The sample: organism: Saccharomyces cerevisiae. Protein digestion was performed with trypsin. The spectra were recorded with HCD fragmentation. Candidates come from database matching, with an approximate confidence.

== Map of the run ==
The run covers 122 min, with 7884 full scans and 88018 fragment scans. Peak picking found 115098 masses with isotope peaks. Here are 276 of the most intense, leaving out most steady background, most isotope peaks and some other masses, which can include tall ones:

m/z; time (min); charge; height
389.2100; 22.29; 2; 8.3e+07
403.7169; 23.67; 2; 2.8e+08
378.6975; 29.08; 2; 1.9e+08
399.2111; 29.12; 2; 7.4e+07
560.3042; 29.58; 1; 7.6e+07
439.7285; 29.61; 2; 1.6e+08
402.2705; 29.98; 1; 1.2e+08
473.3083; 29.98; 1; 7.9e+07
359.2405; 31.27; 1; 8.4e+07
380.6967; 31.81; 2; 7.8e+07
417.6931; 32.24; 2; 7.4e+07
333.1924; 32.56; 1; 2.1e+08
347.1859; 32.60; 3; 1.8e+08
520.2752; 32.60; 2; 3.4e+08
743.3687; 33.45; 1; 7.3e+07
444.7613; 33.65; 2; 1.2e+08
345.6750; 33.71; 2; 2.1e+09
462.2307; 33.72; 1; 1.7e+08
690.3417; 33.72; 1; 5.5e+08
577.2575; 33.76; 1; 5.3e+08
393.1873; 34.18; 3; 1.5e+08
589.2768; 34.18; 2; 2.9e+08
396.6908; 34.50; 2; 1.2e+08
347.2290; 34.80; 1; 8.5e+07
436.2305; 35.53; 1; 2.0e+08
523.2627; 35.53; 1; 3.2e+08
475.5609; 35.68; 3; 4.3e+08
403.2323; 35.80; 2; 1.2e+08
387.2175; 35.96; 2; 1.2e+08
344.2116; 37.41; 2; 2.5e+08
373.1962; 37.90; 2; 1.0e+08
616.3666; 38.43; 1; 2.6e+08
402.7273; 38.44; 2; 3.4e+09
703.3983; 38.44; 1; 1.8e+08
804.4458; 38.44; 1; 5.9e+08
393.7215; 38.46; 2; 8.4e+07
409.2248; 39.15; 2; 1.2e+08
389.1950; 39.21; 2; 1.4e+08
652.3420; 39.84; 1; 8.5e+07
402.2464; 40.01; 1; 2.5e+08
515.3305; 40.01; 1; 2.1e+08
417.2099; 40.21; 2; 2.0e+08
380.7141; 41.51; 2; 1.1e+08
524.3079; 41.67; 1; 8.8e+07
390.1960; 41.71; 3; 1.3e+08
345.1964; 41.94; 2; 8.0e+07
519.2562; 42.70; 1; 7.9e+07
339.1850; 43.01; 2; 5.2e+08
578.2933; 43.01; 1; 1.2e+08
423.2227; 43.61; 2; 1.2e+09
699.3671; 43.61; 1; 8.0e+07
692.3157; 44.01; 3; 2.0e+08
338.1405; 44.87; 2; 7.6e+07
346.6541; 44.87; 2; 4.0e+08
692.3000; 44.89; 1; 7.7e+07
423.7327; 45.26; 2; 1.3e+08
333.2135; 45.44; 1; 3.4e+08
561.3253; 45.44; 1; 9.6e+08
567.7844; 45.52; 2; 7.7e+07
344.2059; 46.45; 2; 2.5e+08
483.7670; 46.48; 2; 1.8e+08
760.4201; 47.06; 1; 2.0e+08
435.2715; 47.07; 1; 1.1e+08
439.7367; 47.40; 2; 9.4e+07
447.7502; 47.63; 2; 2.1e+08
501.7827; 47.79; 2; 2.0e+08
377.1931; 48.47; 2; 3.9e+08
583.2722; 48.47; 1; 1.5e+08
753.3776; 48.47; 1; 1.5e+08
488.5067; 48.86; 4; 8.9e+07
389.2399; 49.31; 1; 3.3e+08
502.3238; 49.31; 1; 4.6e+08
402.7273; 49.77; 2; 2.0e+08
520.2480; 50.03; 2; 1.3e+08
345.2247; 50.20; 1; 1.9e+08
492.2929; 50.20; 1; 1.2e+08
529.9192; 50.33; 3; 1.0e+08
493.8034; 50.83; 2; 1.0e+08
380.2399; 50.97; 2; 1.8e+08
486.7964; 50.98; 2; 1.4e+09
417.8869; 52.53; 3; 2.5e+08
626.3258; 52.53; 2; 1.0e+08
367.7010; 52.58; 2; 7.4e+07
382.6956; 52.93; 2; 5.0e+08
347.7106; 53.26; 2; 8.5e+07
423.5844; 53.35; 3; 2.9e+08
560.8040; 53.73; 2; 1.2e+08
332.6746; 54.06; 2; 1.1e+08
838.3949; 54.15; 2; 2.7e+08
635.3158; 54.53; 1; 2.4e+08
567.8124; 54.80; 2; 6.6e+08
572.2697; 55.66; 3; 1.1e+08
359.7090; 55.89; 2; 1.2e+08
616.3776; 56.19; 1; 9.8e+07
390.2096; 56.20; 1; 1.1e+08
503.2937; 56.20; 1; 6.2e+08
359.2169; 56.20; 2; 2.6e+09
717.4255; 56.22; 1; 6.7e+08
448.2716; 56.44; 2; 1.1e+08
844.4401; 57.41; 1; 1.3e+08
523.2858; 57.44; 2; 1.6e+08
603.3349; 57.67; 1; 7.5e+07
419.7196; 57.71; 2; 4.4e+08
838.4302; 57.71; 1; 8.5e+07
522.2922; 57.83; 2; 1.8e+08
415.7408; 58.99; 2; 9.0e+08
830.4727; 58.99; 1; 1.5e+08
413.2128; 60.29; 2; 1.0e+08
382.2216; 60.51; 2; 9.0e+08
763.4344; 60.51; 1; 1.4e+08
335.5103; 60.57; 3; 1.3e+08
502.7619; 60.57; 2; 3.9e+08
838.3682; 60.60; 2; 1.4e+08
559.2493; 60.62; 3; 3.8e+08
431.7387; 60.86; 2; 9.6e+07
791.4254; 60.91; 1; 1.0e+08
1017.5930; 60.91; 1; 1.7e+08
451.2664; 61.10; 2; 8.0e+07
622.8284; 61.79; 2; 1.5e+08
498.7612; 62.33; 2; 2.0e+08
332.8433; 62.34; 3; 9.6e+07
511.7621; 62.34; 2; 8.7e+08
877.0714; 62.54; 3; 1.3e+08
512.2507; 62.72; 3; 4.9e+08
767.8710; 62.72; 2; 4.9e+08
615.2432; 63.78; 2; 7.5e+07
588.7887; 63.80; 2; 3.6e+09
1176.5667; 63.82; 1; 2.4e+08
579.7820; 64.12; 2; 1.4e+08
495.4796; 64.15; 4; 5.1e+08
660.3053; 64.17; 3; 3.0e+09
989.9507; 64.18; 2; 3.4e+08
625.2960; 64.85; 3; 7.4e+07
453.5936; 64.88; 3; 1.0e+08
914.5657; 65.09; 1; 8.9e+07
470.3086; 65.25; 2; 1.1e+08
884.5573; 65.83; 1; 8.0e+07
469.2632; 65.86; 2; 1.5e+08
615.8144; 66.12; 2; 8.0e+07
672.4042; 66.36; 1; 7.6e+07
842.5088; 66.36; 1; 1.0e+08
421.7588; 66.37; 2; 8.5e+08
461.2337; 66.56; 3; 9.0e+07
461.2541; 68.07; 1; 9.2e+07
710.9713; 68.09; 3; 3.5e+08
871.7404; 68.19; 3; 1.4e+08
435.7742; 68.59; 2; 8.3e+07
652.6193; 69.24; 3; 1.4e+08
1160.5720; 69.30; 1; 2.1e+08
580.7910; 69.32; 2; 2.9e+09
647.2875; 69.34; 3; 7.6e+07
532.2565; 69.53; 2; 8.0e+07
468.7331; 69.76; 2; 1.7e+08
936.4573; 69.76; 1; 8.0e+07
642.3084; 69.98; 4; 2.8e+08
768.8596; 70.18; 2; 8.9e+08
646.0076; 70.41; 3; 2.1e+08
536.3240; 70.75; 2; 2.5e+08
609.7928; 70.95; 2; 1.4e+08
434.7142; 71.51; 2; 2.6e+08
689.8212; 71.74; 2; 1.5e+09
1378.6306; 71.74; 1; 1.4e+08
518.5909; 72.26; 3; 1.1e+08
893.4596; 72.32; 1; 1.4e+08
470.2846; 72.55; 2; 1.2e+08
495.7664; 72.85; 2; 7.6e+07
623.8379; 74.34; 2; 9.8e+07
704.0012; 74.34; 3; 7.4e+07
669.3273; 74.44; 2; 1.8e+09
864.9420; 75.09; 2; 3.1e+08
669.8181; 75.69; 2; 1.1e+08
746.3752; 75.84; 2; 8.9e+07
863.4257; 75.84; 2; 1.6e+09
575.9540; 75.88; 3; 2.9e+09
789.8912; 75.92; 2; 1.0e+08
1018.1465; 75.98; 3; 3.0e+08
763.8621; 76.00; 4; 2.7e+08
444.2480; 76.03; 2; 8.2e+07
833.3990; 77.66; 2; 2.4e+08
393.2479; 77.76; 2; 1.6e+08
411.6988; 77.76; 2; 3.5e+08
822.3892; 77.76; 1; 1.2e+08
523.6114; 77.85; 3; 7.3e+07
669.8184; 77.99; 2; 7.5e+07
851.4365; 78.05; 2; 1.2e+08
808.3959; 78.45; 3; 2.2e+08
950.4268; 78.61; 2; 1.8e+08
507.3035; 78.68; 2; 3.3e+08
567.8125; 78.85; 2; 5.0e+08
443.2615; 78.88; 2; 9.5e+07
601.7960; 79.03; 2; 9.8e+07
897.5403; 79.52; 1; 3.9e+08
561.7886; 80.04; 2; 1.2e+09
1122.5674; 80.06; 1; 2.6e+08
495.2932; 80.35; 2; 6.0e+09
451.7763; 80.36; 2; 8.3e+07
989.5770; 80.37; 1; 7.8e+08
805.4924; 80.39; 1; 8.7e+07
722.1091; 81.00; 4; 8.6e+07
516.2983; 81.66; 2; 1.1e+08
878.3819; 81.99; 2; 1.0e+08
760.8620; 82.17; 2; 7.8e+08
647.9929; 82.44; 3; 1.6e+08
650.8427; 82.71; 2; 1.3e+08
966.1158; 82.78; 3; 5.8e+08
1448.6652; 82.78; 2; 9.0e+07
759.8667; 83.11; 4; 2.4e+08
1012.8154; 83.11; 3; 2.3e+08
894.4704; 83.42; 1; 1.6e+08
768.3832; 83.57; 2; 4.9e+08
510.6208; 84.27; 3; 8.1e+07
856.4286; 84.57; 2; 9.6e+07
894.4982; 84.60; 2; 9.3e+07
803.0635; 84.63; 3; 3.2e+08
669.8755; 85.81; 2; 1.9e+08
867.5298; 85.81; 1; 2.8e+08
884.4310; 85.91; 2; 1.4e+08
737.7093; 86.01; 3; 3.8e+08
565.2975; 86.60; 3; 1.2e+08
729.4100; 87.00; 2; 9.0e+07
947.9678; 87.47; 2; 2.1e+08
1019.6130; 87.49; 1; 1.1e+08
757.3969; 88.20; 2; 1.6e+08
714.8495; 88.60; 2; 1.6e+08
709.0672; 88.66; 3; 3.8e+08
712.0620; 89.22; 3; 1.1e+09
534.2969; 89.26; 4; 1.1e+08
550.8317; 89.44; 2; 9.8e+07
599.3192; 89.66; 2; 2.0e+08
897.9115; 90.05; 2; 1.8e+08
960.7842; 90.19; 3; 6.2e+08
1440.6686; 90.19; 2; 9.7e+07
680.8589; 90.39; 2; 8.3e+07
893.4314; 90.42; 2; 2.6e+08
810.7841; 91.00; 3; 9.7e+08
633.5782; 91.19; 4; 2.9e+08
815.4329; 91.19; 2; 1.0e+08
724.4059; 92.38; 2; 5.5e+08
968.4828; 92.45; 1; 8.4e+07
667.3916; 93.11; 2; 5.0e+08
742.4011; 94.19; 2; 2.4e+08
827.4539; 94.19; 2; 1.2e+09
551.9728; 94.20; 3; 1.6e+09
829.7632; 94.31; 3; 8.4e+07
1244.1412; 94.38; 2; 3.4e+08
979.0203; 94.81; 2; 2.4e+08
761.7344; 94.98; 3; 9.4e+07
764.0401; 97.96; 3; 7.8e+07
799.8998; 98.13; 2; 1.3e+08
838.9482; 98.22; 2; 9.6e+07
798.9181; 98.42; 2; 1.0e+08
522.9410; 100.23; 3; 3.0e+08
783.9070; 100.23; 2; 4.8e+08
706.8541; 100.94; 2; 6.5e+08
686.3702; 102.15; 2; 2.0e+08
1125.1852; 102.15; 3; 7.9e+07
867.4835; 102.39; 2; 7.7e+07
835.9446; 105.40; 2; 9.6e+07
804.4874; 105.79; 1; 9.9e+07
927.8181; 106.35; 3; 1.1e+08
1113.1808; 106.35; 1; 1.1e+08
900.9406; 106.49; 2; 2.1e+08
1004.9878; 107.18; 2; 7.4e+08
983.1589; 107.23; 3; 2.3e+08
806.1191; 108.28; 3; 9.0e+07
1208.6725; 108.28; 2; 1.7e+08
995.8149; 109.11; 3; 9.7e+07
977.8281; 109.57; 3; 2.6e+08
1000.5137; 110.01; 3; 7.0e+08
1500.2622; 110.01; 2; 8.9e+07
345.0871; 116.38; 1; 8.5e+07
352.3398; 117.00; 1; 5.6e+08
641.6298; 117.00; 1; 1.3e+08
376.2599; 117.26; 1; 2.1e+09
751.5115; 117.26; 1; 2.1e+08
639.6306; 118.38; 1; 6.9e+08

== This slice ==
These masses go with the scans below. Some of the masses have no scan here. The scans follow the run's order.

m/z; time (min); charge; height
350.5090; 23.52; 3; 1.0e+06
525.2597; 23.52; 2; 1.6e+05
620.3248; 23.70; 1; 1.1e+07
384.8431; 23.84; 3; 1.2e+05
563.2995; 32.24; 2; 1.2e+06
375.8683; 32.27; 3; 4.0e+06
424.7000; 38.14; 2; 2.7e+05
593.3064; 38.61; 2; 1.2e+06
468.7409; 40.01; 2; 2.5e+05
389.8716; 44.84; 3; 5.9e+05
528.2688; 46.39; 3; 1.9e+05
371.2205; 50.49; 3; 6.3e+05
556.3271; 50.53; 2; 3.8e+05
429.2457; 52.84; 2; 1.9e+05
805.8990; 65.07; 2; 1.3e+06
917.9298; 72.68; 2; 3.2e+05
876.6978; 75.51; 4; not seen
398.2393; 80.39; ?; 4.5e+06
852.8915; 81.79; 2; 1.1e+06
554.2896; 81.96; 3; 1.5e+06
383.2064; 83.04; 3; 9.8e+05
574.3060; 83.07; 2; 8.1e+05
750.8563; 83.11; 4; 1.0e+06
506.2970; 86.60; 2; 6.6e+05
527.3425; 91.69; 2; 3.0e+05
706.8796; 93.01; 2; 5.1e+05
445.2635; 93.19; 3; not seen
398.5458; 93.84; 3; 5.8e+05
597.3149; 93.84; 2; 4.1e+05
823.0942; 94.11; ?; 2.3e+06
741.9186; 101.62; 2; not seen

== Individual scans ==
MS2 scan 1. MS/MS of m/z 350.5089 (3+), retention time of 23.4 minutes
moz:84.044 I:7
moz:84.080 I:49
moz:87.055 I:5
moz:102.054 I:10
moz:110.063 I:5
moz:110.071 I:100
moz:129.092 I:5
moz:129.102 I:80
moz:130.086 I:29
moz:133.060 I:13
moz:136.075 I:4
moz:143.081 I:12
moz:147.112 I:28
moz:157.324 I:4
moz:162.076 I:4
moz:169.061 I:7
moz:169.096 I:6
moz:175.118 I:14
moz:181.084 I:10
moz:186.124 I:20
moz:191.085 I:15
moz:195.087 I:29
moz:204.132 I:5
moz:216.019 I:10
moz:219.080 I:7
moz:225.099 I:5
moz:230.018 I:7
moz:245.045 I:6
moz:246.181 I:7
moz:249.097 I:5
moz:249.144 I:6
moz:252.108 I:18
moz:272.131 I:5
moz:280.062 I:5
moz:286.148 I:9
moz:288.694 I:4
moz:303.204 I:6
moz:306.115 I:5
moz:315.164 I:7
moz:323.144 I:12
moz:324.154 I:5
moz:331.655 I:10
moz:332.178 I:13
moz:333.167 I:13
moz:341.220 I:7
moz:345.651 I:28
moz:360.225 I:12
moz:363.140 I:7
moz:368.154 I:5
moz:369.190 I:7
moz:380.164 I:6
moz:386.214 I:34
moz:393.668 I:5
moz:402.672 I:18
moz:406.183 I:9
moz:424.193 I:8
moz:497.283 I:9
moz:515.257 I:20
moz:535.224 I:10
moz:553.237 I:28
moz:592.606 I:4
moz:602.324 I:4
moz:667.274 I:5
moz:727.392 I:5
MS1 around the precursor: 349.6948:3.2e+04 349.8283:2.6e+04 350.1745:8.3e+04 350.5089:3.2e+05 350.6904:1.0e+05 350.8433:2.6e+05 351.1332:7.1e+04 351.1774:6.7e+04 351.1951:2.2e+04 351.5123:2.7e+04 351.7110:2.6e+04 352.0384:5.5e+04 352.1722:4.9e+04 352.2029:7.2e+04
Labelled peaks: y1 (147.112); y2 (246.181); y3 (360.225); y4 (497.283); y4(2+) (249.144); b2 (195.087); b3 (323.144); b3(2+) (162.076); b4 (424.193); b5 (553.237); b6(2+) (345.651); b7(2+) (402.672); y1-H2O (129.102); y1-NH3 (130.086); b3-NH3 (306.115); b4-H2O (406.183); b5-H2O (535.224); b7-H2O(2+) (393.668); int(HN) (252.108); int(TEH) (368.154); E-H2O immonium (84.044); K-NH3 immonium (84.080); N immonium (87.055); E immonium (102.054); H immonium (110.071)
Proposed sequence: HGQTEHNVK
Confidence: high

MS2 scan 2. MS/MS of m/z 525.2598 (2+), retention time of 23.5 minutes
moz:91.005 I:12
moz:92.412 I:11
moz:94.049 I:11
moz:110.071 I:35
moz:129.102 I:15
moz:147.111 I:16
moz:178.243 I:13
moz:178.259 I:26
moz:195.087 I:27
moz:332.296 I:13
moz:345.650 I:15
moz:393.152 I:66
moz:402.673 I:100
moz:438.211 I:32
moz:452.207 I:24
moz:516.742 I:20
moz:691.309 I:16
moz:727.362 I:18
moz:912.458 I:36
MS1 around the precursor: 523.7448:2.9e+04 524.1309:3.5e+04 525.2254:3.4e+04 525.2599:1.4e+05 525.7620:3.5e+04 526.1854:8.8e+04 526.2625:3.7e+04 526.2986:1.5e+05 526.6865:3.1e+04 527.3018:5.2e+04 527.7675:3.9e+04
The same neutral mass as scan 1, in a different charge state and at about the same time. The peaks in common include that scan's b2, b6(2+), b7(2+) and y1.
Labelled peaks: y1 (147.111); y6 (727.362); y8 (912.458); b2 (195.087); b6(2+) (345.650); b7(2+) (402.673); b8(2+) (452.207); y1-H2O (129.102); precursor-NH3(2+) (516.742); H immonium (110.071)
Proposed sequence: HGQTEHNVK
Confidence: high

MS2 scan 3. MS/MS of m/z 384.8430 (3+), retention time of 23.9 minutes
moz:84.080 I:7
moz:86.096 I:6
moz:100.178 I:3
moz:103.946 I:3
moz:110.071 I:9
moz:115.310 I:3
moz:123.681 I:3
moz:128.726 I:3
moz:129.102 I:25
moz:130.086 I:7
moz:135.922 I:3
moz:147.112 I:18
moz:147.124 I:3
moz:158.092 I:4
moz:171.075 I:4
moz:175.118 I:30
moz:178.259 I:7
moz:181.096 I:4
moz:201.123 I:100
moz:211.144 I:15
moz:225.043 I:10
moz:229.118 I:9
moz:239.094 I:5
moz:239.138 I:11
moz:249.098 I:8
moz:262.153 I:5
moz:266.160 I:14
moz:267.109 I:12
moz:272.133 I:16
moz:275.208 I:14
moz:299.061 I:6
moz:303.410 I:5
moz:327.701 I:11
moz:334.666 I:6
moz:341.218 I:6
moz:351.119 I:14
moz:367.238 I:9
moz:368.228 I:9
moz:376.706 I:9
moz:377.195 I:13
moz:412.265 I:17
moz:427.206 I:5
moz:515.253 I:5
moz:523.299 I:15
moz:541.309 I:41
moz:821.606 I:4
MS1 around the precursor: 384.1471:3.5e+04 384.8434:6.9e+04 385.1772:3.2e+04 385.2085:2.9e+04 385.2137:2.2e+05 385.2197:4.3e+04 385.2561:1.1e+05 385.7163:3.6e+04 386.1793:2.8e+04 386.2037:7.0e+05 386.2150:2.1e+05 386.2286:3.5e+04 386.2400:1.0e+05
Labelled peaks: nothing assigned
Proposed sequence: not identified

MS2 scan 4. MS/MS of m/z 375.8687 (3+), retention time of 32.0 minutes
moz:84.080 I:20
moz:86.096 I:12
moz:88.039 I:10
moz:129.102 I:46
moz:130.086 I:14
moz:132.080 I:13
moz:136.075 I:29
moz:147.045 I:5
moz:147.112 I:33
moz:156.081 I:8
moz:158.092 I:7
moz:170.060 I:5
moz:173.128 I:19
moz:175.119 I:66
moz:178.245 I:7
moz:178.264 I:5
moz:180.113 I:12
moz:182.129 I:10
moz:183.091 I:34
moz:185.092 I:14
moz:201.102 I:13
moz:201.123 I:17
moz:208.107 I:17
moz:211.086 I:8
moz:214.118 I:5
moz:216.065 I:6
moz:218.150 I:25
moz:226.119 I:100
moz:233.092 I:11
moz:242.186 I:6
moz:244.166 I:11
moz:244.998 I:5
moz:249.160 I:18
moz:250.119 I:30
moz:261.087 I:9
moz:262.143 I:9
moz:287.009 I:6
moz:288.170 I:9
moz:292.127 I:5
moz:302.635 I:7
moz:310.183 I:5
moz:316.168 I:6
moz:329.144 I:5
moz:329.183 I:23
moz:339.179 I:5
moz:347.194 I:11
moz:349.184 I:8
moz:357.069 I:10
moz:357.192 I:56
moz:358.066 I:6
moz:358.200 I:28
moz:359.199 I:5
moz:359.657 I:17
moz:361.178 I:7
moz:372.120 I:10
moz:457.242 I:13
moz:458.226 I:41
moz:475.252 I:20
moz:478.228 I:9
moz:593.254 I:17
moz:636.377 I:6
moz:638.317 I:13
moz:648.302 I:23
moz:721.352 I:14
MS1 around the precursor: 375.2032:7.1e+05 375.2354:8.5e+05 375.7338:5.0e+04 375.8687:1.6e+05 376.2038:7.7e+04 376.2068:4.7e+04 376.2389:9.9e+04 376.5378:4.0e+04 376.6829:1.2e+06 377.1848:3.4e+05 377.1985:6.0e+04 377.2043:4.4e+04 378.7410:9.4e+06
Labelled peaks: y1 (175.119); y3 (349.184); y4 (478.228); y5 (593.254); y6 (721.352); y6(2+) (361.178); y1-NH3 (158.092); K-NH3 immonium (84.080); L/I immonium (86.096); D immonium (88.039); Y immonium (136.075)
Proposed sequence: KYIKDESSR
Confidence: high

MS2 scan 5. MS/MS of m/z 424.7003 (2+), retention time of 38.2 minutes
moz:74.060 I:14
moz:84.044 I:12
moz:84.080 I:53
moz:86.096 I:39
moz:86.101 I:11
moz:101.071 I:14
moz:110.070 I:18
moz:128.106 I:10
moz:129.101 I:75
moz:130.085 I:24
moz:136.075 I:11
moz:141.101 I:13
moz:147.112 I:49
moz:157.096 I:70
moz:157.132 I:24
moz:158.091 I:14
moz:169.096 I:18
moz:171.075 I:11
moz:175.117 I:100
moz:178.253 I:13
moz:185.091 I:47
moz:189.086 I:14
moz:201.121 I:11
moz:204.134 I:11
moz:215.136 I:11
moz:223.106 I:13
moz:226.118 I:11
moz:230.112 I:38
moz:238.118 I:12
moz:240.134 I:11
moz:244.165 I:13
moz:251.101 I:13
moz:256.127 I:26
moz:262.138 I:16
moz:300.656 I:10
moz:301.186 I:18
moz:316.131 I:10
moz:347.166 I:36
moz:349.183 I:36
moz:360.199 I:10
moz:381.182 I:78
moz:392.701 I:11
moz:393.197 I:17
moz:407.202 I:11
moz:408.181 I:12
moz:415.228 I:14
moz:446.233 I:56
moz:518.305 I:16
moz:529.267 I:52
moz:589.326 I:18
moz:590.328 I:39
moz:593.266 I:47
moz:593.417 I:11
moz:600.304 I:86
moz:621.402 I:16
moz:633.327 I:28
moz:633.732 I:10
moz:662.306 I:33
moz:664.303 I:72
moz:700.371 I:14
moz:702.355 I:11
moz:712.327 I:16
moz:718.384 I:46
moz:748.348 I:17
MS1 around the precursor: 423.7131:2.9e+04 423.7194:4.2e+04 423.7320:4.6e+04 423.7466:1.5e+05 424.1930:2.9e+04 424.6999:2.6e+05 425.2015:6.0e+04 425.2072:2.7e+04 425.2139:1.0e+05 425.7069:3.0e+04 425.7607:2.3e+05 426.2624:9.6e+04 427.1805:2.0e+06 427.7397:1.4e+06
Labelled peaks: y1 (175.117); y3 (347.166); y4 (446.233); y5 (593.266); y6 (664.303); y7(2+) (381.182); b2 (185.091); b3 (256.127); y1-NH3 (158.091); y5-CH4SO (529.267); y6-CH4SO (600.304); y7-CH4SO(2+) (349.183); b3-H2O (238.118); a2 (157.096); precursor-CH4SO(2+) (392.701); int(PAM[+15.9949]) (316.131)
Proposed sequence: SPAM[+15.9949]VGDR
Confidence: high

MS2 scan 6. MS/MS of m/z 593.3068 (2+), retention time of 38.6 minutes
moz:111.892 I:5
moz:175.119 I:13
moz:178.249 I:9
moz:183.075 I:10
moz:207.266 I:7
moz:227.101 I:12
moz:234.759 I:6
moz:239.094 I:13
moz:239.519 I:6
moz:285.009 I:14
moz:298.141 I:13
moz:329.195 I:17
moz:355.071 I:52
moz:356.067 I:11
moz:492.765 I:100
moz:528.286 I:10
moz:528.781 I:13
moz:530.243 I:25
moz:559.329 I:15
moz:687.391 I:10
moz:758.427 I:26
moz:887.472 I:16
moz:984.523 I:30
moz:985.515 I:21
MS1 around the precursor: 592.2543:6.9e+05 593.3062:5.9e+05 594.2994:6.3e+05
Labelled peaks: nothing assigned
Proposed sequence: no peptide assigned

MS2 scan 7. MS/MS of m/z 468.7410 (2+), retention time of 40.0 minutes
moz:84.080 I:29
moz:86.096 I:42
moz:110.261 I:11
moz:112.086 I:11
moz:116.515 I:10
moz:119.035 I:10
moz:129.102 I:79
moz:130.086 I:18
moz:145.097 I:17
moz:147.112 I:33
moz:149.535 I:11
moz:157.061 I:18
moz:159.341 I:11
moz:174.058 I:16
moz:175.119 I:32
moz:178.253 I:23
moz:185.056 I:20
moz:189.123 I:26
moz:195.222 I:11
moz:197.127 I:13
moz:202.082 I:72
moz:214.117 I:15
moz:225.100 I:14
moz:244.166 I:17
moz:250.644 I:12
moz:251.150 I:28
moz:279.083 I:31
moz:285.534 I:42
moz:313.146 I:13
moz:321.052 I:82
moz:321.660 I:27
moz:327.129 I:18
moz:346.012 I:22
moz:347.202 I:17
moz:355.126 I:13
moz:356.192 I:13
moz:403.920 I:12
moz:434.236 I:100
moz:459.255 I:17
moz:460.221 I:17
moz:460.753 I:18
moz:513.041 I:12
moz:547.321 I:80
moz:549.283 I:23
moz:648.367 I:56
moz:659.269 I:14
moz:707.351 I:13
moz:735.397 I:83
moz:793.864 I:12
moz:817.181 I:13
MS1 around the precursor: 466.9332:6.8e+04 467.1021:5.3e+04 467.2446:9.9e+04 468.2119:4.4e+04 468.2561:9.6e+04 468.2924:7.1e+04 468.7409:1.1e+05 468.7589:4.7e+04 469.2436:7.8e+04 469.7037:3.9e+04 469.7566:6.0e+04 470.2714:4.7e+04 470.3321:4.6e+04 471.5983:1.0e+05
Labelled peaks: y1 (175.119); y3 (347.202); y4 (434.236); y5 (547.321); y6 (648.367); y7 (735.397); b2 (202.082); b2-NH3 (185.056); L/I immonium (86.096); R-NH3 immonium (112.086)
Proposed sequence: SNSTISTAR
Confidence: high

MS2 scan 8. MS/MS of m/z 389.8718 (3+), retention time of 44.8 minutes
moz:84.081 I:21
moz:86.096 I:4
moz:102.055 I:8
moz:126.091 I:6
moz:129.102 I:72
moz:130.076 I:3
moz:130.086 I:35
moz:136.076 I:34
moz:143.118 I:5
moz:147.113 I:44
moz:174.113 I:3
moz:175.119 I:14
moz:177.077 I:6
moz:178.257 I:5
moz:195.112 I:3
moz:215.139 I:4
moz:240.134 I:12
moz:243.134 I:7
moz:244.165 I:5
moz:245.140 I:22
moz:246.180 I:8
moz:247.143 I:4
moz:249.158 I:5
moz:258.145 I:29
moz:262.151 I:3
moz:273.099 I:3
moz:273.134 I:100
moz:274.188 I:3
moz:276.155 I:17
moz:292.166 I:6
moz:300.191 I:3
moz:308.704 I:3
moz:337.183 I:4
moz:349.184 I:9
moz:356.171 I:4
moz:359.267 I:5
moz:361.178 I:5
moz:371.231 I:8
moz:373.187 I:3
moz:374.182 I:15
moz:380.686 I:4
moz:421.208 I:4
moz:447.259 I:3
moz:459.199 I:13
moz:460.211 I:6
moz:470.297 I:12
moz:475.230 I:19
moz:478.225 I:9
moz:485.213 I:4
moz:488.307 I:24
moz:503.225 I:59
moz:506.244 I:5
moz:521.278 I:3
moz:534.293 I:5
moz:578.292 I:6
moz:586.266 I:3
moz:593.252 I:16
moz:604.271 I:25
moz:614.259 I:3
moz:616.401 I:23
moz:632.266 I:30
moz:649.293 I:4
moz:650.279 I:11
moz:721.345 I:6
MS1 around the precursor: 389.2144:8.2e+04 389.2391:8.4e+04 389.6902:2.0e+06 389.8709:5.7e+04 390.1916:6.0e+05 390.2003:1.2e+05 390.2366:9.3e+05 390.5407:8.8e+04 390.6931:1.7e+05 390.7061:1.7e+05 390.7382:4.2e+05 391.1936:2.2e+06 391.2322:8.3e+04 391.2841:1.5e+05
Labelled peaks: nothing assigned
Proposed sequence: no reliable match

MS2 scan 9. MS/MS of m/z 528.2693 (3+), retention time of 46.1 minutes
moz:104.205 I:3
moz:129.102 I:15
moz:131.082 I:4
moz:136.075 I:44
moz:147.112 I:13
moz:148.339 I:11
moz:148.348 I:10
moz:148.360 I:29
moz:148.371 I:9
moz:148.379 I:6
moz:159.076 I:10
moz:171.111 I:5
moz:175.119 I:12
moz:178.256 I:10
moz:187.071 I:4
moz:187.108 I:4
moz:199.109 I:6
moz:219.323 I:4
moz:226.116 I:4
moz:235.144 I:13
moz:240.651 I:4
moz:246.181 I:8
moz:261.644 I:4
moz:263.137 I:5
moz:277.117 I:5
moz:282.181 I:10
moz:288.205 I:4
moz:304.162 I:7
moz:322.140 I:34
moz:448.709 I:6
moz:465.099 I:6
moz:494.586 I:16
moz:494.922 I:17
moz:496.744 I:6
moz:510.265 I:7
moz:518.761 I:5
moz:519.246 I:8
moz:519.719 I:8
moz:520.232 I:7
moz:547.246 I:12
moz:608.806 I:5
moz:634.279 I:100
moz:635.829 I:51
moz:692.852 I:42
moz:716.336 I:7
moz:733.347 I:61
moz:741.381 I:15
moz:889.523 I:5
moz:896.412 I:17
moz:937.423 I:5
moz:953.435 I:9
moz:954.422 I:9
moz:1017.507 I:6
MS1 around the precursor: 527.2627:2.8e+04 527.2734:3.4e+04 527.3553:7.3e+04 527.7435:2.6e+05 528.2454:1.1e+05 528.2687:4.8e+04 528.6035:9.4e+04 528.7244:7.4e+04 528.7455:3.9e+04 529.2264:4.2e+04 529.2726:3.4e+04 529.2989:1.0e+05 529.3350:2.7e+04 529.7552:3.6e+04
Labelled peaks: y1 (175.119); y2 (304.162); y9 (1017.507); y11(2+) (635.829); y12(2+) (692.852); y13(2+) (741.381); y13(3+) (494.586); b2 (199.109); a2 (171.111); y13(3+)+i (494.922)
Proposed sequence: TPNPRPQSSNISER
Confidence: fairly high
Probable second peptide in the scan: TGYVSNEER (2+, m/z 527.74): b2 (159.076); b3 (322.140); y4 (547.246); y5 (634.279); y6 (733.347); y7 (896.412); y8 (953.435)

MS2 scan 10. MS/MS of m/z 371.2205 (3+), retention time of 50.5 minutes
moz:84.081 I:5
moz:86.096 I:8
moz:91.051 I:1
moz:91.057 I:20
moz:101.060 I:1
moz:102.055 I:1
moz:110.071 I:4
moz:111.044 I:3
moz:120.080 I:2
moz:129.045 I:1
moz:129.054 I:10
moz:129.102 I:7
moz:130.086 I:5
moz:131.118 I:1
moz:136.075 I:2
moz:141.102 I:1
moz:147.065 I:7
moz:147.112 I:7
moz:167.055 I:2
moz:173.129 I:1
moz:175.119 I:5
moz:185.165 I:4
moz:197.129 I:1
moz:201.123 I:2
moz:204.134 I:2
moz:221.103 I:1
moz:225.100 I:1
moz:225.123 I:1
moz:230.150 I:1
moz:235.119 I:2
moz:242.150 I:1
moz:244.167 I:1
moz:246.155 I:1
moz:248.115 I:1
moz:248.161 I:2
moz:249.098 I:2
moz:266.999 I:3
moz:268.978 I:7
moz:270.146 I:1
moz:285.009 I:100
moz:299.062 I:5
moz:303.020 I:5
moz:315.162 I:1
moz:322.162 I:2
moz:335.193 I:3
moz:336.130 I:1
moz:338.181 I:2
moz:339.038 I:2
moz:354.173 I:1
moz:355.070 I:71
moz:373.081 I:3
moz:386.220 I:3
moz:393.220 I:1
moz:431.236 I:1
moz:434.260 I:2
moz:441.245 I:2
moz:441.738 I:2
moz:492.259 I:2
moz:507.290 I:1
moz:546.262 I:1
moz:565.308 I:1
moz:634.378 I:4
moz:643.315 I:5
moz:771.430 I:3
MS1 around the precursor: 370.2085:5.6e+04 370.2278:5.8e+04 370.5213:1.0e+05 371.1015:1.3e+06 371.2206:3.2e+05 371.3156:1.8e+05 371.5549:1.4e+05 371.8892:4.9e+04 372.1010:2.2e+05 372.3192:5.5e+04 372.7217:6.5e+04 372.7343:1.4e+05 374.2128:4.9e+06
Labelled peaks: y1 (147.112); y2 (248.161); y3 (335.193); y4 (434.260); y6 (634.378); y7 (771.430); y7(2+) (386.220); b5 (565.308); y1-H2O (129.102); y1-NH3 (130.086); y2-H2O (230.150); y8-H2O(2+) (441.245); y8-NH3(2+) (441.738); a2 (185.165); K-NH3 immonium (84.081); L/I immonium (86.096); H immonium (110.071)
Proposed sequence: VLQHSIVSTK
Confidence: fairly high

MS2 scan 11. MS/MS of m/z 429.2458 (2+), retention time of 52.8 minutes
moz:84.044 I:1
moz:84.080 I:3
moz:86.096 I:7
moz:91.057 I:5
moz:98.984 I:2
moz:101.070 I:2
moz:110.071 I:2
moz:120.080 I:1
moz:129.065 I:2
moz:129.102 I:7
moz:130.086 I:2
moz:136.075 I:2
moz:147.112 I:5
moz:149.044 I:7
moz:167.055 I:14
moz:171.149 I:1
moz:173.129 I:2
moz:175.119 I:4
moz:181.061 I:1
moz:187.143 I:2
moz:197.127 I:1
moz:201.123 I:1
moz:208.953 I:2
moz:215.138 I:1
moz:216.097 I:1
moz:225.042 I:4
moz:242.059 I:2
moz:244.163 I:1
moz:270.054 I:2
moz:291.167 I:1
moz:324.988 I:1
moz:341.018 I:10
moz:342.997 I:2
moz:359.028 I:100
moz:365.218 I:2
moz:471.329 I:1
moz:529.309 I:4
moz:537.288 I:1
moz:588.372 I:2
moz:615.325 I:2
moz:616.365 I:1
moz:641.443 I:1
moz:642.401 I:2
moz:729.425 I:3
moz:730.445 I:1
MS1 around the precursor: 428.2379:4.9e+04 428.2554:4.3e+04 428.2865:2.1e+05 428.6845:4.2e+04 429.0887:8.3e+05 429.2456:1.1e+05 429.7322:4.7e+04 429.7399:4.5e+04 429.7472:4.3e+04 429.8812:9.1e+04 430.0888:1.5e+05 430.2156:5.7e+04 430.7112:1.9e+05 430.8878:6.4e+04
Labelled peaks: y1 (147.112); y2 (244.163); y4 (529.309); y6 (729.425); y6(2+) (365.218); b2 (129.065); b3 (216.097); y1-H2O (129.102); y1-NH3 (130.086); a2 (101.070); E-H2O immonium (84.044); K-NH3 immonium (84.080); L/I immonium (86.096)
Proposed sequence: GASIERPK
Confidence: medium

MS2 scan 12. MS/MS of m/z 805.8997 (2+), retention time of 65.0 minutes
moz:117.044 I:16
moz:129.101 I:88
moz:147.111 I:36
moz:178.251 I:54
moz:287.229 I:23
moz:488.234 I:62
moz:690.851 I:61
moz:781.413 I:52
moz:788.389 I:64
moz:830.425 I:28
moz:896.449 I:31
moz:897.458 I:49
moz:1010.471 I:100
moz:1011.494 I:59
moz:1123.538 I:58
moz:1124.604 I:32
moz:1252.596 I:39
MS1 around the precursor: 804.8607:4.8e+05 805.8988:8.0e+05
Labelled peaks: y1 (147.111); y7 (781.413); y8 (896.449); y9 (1010.471); y11 (1252.596); y12(2+) (690.851); b4 (488.234); y1-H2O (129.101)
Proposed sequence: TEKEINN[+0.9840]GEFTSIK
Confidence: fairly high

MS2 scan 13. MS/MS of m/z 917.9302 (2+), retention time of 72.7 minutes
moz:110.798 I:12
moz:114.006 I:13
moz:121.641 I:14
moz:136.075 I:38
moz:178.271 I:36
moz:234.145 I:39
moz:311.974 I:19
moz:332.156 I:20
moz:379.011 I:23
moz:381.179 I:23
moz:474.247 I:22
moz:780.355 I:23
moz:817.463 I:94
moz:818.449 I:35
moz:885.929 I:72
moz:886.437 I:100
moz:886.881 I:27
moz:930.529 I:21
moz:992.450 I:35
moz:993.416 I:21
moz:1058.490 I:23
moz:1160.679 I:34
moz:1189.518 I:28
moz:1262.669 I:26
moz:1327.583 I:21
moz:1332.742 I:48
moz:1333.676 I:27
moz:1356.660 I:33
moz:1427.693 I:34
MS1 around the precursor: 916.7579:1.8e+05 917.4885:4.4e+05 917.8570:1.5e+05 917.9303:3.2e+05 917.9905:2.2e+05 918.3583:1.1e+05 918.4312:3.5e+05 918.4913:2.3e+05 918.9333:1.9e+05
Labelled peaks: y2 (234.145); y3 (381.179); b8 (992.450); precursor-CH4SO(2+) (885.929); Y immonium (136.075); precursor-CH4SO(2+)+i (886.437)
Proposed sequence: LSEERDFDVTYVM[+15.9949]SK
Confidence: low

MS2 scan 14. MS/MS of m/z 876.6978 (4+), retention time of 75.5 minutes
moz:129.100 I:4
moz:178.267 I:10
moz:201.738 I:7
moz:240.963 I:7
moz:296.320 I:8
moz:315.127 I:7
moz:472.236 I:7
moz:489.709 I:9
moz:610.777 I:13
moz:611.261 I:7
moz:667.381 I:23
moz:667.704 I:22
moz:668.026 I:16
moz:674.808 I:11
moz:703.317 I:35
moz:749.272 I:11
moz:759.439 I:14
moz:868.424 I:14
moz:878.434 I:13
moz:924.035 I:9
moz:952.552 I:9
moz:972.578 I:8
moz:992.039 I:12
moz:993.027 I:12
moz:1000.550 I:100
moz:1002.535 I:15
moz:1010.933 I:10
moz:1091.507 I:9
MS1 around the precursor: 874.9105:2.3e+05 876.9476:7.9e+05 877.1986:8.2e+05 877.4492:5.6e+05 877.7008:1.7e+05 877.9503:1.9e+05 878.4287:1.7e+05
Labelled peaks: y8 (972.578); y13(2+) (759.439); y18(2+) (1000.550); y18(3+) (667.381); b8(2+) (489.709); b9 (1091.507); b10(2+) (610.777); b11(2+) (674.808); b12(2+) (703.317); y18-NH3(2+) (992.039)
Proposed sequence: SVEMHHEQLEQGVPGDNVGFNVKNVSVK[+28.0313]EIR
Confidence: very low
Other candidates: SVEMHHEQLEQGVPGDNVGFNVK[+28.0313]NVSVKEIR [very low]
These differ only in where the modification sits.

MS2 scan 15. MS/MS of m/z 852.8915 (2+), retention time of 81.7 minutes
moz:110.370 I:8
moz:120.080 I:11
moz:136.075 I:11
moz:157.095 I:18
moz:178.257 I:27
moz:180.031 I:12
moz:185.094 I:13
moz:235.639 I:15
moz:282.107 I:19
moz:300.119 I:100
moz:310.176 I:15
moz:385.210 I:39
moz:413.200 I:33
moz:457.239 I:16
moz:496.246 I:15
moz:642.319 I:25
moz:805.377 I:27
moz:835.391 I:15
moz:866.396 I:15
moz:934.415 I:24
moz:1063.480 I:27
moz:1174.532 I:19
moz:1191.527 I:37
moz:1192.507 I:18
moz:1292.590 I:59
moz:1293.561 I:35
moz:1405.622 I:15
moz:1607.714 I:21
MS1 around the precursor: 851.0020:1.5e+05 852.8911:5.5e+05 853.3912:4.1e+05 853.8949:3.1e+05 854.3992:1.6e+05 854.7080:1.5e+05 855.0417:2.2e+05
Labelled peaks: nothing assigned
Proposed sequence: not identified

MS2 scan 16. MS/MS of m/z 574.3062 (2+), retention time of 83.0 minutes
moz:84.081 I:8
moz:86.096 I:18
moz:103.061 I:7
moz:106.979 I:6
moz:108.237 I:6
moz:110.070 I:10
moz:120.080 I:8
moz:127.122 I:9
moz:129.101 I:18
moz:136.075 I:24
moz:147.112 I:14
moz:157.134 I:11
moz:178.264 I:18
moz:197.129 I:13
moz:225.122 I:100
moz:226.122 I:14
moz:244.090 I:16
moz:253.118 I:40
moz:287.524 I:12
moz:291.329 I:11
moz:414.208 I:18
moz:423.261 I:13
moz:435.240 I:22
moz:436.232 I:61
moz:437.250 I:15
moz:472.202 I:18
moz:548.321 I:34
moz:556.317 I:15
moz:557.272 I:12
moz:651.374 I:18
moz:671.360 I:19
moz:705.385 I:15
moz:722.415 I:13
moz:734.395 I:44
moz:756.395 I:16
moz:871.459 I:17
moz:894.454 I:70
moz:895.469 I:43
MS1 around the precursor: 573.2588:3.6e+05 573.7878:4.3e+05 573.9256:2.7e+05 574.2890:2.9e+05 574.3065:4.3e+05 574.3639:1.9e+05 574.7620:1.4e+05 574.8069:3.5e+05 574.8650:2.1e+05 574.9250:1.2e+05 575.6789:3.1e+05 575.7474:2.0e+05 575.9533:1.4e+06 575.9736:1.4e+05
Labelled peaks: y3 (435.240); y4 (548.321); y5 (734.395); y6 (871.459); y6(2+) (436.232); b3 (414.208); L/I immonium (86.096); H immonium (110.070); Y immonium (136.075)
Proposed sequence: YLHWIPYR
Confidence: fairly high

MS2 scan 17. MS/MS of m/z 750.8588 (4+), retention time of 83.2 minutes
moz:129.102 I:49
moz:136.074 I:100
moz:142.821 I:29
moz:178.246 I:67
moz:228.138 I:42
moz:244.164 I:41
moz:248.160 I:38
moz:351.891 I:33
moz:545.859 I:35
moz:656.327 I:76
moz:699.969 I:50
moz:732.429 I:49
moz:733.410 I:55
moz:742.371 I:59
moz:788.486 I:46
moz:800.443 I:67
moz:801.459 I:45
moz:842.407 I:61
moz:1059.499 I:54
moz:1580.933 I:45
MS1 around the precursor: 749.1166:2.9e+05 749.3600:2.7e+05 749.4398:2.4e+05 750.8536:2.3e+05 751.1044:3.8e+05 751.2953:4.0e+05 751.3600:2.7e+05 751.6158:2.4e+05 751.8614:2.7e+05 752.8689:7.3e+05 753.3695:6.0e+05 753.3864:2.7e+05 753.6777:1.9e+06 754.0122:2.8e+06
Labelled peaks: nothing assigned
Proposed sequence: no confident match

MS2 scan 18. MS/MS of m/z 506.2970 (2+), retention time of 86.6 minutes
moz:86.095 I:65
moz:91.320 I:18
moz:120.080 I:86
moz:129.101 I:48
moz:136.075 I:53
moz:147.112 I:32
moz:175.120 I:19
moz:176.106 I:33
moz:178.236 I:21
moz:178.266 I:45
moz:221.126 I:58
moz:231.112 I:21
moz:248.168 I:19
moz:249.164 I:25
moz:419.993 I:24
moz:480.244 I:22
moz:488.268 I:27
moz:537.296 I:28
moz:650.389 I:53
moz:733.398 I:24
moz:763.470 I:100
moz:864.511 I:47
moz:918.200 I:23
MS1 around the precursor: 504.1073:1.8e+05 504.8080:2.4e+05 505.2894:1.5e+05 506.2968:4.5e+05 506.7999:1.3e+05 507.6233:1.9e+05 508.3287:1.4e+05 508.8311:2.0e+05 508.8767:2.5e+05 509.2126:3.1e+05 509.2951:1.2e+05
Labelled peaks: y1 (147.112); y4 (537.296); y5 (650.389); y6 (763.470); y7 (864.511); y1-H2O (129.101); b2-H2O (231.112); a2 (221.126); L/I immonium (86.095); F immonium (120.080)
Proposed sequence: FTLLDFKK
Confidence: high

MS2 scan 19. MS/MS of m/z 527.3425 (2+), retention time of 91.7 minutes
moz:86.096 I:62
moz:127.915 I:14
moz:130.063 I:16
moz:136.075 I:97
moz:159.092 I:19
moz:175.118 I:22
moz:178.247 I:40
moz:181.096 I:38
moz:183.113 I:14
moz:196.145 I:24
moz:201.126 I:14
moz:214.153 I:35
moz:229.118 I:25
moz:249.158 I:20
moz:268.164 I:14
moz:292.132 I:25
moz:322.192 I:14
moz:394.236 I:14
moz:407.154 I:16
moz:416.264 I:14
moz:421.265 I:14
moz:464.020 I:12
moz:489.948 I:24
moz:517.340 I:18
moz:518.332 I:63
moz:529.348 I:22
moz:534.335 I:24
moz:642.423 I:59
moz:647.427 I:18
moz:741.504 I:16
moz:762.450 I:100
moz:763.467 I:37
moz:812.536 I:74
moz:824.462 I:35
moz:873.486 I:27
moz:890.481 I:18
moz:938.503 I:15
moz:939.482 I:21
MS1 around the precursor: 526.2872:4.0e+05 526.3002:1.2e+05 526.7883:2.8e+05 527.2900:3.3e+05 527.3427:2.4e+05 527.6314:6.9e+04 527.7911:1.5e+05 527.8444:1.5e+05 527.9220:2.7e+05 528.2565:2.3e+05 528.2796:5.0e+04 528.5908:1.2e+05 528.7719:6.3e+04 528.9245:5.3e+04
Labelled peaks: y1 (175.118); y3 (416.264); y4 (529.348); y5 (642.423); y6 (741.504); y7 (812.536); a2 (214.153); precursor-H2O(2+) (518.332); L/I immonium (86.096)
Proposed sequence: QIAVLLLQR
Confidence: high

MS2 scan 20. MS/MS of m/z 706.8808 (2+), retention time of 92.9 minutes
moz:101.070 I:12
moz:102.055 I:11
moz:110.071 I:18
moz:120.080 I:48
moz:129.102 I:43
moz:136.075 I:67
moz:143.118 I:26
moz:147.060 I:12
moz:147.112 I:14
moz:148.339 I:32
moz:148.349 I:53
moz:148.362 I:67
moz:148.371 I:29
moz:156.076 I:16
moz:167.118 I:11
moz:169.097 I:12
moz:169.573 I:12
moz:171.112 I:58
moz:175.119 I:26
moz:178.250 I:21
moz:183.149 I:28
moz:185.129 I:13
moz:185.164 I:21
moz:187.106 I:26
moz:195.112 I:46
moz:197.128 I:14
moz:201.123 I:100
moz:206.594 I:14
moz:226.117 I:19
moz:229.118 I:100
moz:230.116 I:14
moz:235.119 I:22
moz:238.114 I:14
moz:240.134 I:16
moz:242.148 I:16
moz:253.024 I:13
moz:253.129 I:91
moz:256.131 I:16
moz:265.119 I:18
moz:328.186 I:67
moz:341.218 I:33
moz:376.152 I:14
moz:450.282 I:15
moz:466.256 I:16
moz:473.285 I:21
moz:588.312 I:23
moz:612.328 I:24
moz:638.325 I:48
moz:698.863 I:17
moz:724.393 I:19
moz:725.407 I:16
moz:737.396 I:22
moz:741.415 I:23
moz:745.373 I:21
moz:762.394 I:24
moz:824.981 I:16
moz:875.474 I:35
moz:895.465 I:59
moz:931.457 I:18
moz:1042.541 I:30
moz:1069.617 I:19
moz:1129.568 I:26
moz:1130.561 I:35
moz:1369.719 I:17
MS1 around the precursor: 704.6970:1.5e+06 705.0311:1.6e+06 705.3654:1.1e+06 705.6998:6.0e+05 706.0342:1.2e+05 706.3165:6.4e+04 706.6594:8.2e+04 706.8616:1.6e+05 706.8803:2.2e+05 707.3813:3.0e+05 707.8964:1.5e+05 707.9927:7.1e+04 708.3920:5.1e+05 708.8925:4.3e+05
Labelled peaks: y1 (156.076); y2 (253.129); y6 (638.325); y7 (737.396); y9 (895.465); y10 (1042.541); y11 (1129.568); b2 (171.112); y2-H2O (235.119); a2 (143.118); Q immonium (101.070); H immonium (110.071); F immonium (120.080)
Proposed sequence: AVLSFSAVGSLQPH
Confidence: high

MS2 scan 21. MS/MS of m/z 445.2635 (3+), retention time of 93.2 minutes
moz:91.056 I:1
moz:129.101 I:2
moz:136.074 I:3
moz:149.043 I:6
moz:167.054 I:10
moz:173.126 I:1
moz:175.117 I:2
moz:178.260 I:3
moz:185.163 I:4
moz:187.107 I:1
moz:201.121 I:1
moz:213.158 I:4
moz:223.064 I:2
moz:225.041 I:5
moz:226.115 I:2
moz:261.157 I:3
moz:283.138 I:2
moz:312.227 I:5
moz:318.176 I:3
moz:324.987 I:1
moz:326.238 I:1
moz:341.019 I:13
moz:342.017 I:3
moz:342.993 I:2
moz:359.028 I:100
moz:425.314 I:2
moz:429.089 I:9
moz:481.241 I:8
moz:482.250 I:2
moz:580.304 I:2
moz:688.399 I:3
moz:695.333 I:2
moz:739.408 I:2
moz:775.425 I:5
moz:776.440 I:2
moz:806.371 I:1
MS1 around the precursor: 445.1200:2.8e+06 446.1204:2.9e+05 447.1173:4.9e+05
Labelled peaks: y2 (261.157); y3 (318.176); y4 (481.241); y5 (580.304); y6 (695.333); b2 (213.158); b3 (312.227); b4 (425.314); y1-H2O (129.101); a2 (185.163); Y immonium (136.074)
Proposed sequence: VIVILTDVYGNK
Confidence: high

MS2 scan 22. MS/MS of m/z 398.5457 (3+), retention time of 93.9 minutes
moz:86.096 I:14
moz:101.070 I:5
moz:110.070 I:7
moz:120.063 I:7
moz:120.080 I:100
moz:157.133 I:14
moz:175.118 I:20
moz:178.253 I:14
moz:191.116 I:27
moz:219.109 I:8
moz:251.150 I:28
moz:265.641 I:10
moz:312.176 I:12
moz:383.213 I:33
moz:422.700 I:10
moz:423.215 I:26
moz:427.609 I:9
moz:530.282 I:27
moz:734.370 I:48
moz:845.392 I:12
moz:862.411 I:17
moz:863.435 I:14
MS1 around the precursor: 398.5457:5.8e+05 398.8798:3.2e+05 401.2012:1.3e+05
Labelled peaks: y1 (175.118); y2 (312.176); y3 (383.213); y4 (530.282); y4(2+) (265.641); y6 (734.370); b2 (219.109); a2 (191.116); L/I immonium (86.096); Q immonium (101.070); H immonium (110.070); F immonium (120.080)
Proposed sequence: FALQGFFAHR
Confidence: high

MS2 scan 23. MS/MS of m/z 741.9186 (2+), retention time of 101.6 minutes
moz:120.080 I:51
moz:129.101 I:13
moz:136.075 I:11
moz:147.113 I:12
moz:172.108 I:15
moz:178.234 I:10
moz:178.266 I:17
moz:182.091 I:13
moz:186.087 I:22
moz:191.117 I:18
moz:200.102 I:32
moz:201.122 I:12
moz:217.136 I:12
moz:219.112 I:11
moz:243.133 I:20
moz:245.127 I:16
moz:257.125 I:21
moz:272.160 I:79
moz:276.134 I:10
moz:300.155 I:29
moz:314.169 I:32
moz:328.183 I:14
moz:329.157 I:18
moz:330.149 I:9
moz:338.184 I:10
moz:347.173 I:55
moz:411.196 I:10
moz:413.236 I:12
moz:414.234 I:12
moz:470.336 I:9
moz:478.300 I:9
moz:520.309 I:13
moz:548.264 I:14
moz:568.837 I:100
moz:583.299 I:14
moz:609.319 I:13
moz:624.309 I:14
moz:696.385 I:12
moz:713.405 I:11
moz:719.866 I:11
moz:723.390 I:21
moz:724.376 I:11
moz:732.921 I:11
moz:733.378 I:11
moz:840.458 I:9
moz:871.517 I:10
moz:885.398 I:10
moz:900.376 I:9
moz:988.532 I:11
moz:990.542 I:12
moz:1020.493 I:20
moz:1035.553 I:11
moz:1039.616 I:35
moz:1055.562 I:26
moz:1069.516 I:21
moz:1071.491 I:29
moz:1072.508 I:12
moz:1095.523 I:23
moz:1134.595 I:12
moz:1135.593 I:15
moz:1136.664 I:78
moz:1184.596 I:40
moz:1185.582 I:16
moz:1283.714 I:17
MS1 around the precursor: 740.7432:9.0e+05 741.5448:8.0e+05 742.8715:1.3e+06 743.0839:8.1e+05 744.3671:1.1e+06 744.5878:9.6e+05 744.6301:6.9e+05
Labelled peaks: y1 (147.113); y8 (871.517); y10 (1039.616); y10(2+) (520.309); y11 (1136.664); y11(2+) (568.837); y12 (1283.714); b2 (200.102); b3 (347.173); y1-H2O (129.101); y4-H2O (414.234); b2-H2O (182.091); b3-H2O (329.157); b3-NH3 (330.149); a2 (172.108); precursor-H2O(2+) (732.921); int(PPAIV) (478.300); F immonium (120.080)
Proposed sequence: QAFPPAIVNLVADK
Confidence: medium

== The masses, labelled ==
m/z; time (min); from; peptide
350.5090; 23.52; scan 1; HGQTEHNVK
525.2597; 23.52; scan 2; HGQTEHNVK
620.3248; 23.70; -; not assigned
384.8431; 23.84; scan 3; not assigned
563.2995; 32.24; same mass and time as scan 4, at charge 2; KYIKDESSR
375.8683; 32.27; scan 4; KYIKDESSR
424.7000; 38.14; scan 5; SPAM[+15.9949]VGDR
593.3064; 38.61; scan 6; not assigned
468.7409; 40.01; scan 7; SNSTISTAR
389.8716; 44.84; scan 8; not assigned
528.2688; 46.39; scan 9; TPNPRPQSSNISER
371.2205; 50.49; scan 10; VLQHSIVSTK
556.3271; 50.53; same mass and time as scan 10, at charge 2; VLQHSIVSTK
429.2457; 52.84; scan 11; GASIERPK (uncertain)
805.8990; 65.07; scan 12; TEKEINN[+0.9840]GEFTSIK
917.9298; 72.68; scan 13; LSEERDFDVTYVM[+15.9949]SK (uncertain)
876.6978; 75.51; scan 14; SVEMHHEQLEQGVPGDNVGFNVKNVSVK[+28.0313]EIR (only a guess)
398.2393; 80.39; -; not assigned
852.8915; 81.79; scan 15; not assigned
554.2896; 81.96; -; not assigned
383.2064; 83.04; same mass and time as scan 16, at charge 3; YLHWIPYR
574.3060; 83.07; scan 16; YLHWIPYR
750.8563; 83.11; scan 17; not assigned
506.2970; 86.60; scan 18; FTLLDFKK
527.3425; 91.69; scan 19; QIAVLLLQR
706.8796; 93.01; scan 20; AVLSFSAVGSLQPH
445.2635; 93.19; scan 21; VIVILTDVYGNK
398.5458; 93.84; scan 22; FALQGFFAHR
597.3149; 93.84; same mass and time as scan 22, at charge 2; FALQGFFAHR
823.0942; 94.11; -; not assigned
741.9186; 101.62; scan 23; QAFPPAIVNLVADK (uncertain)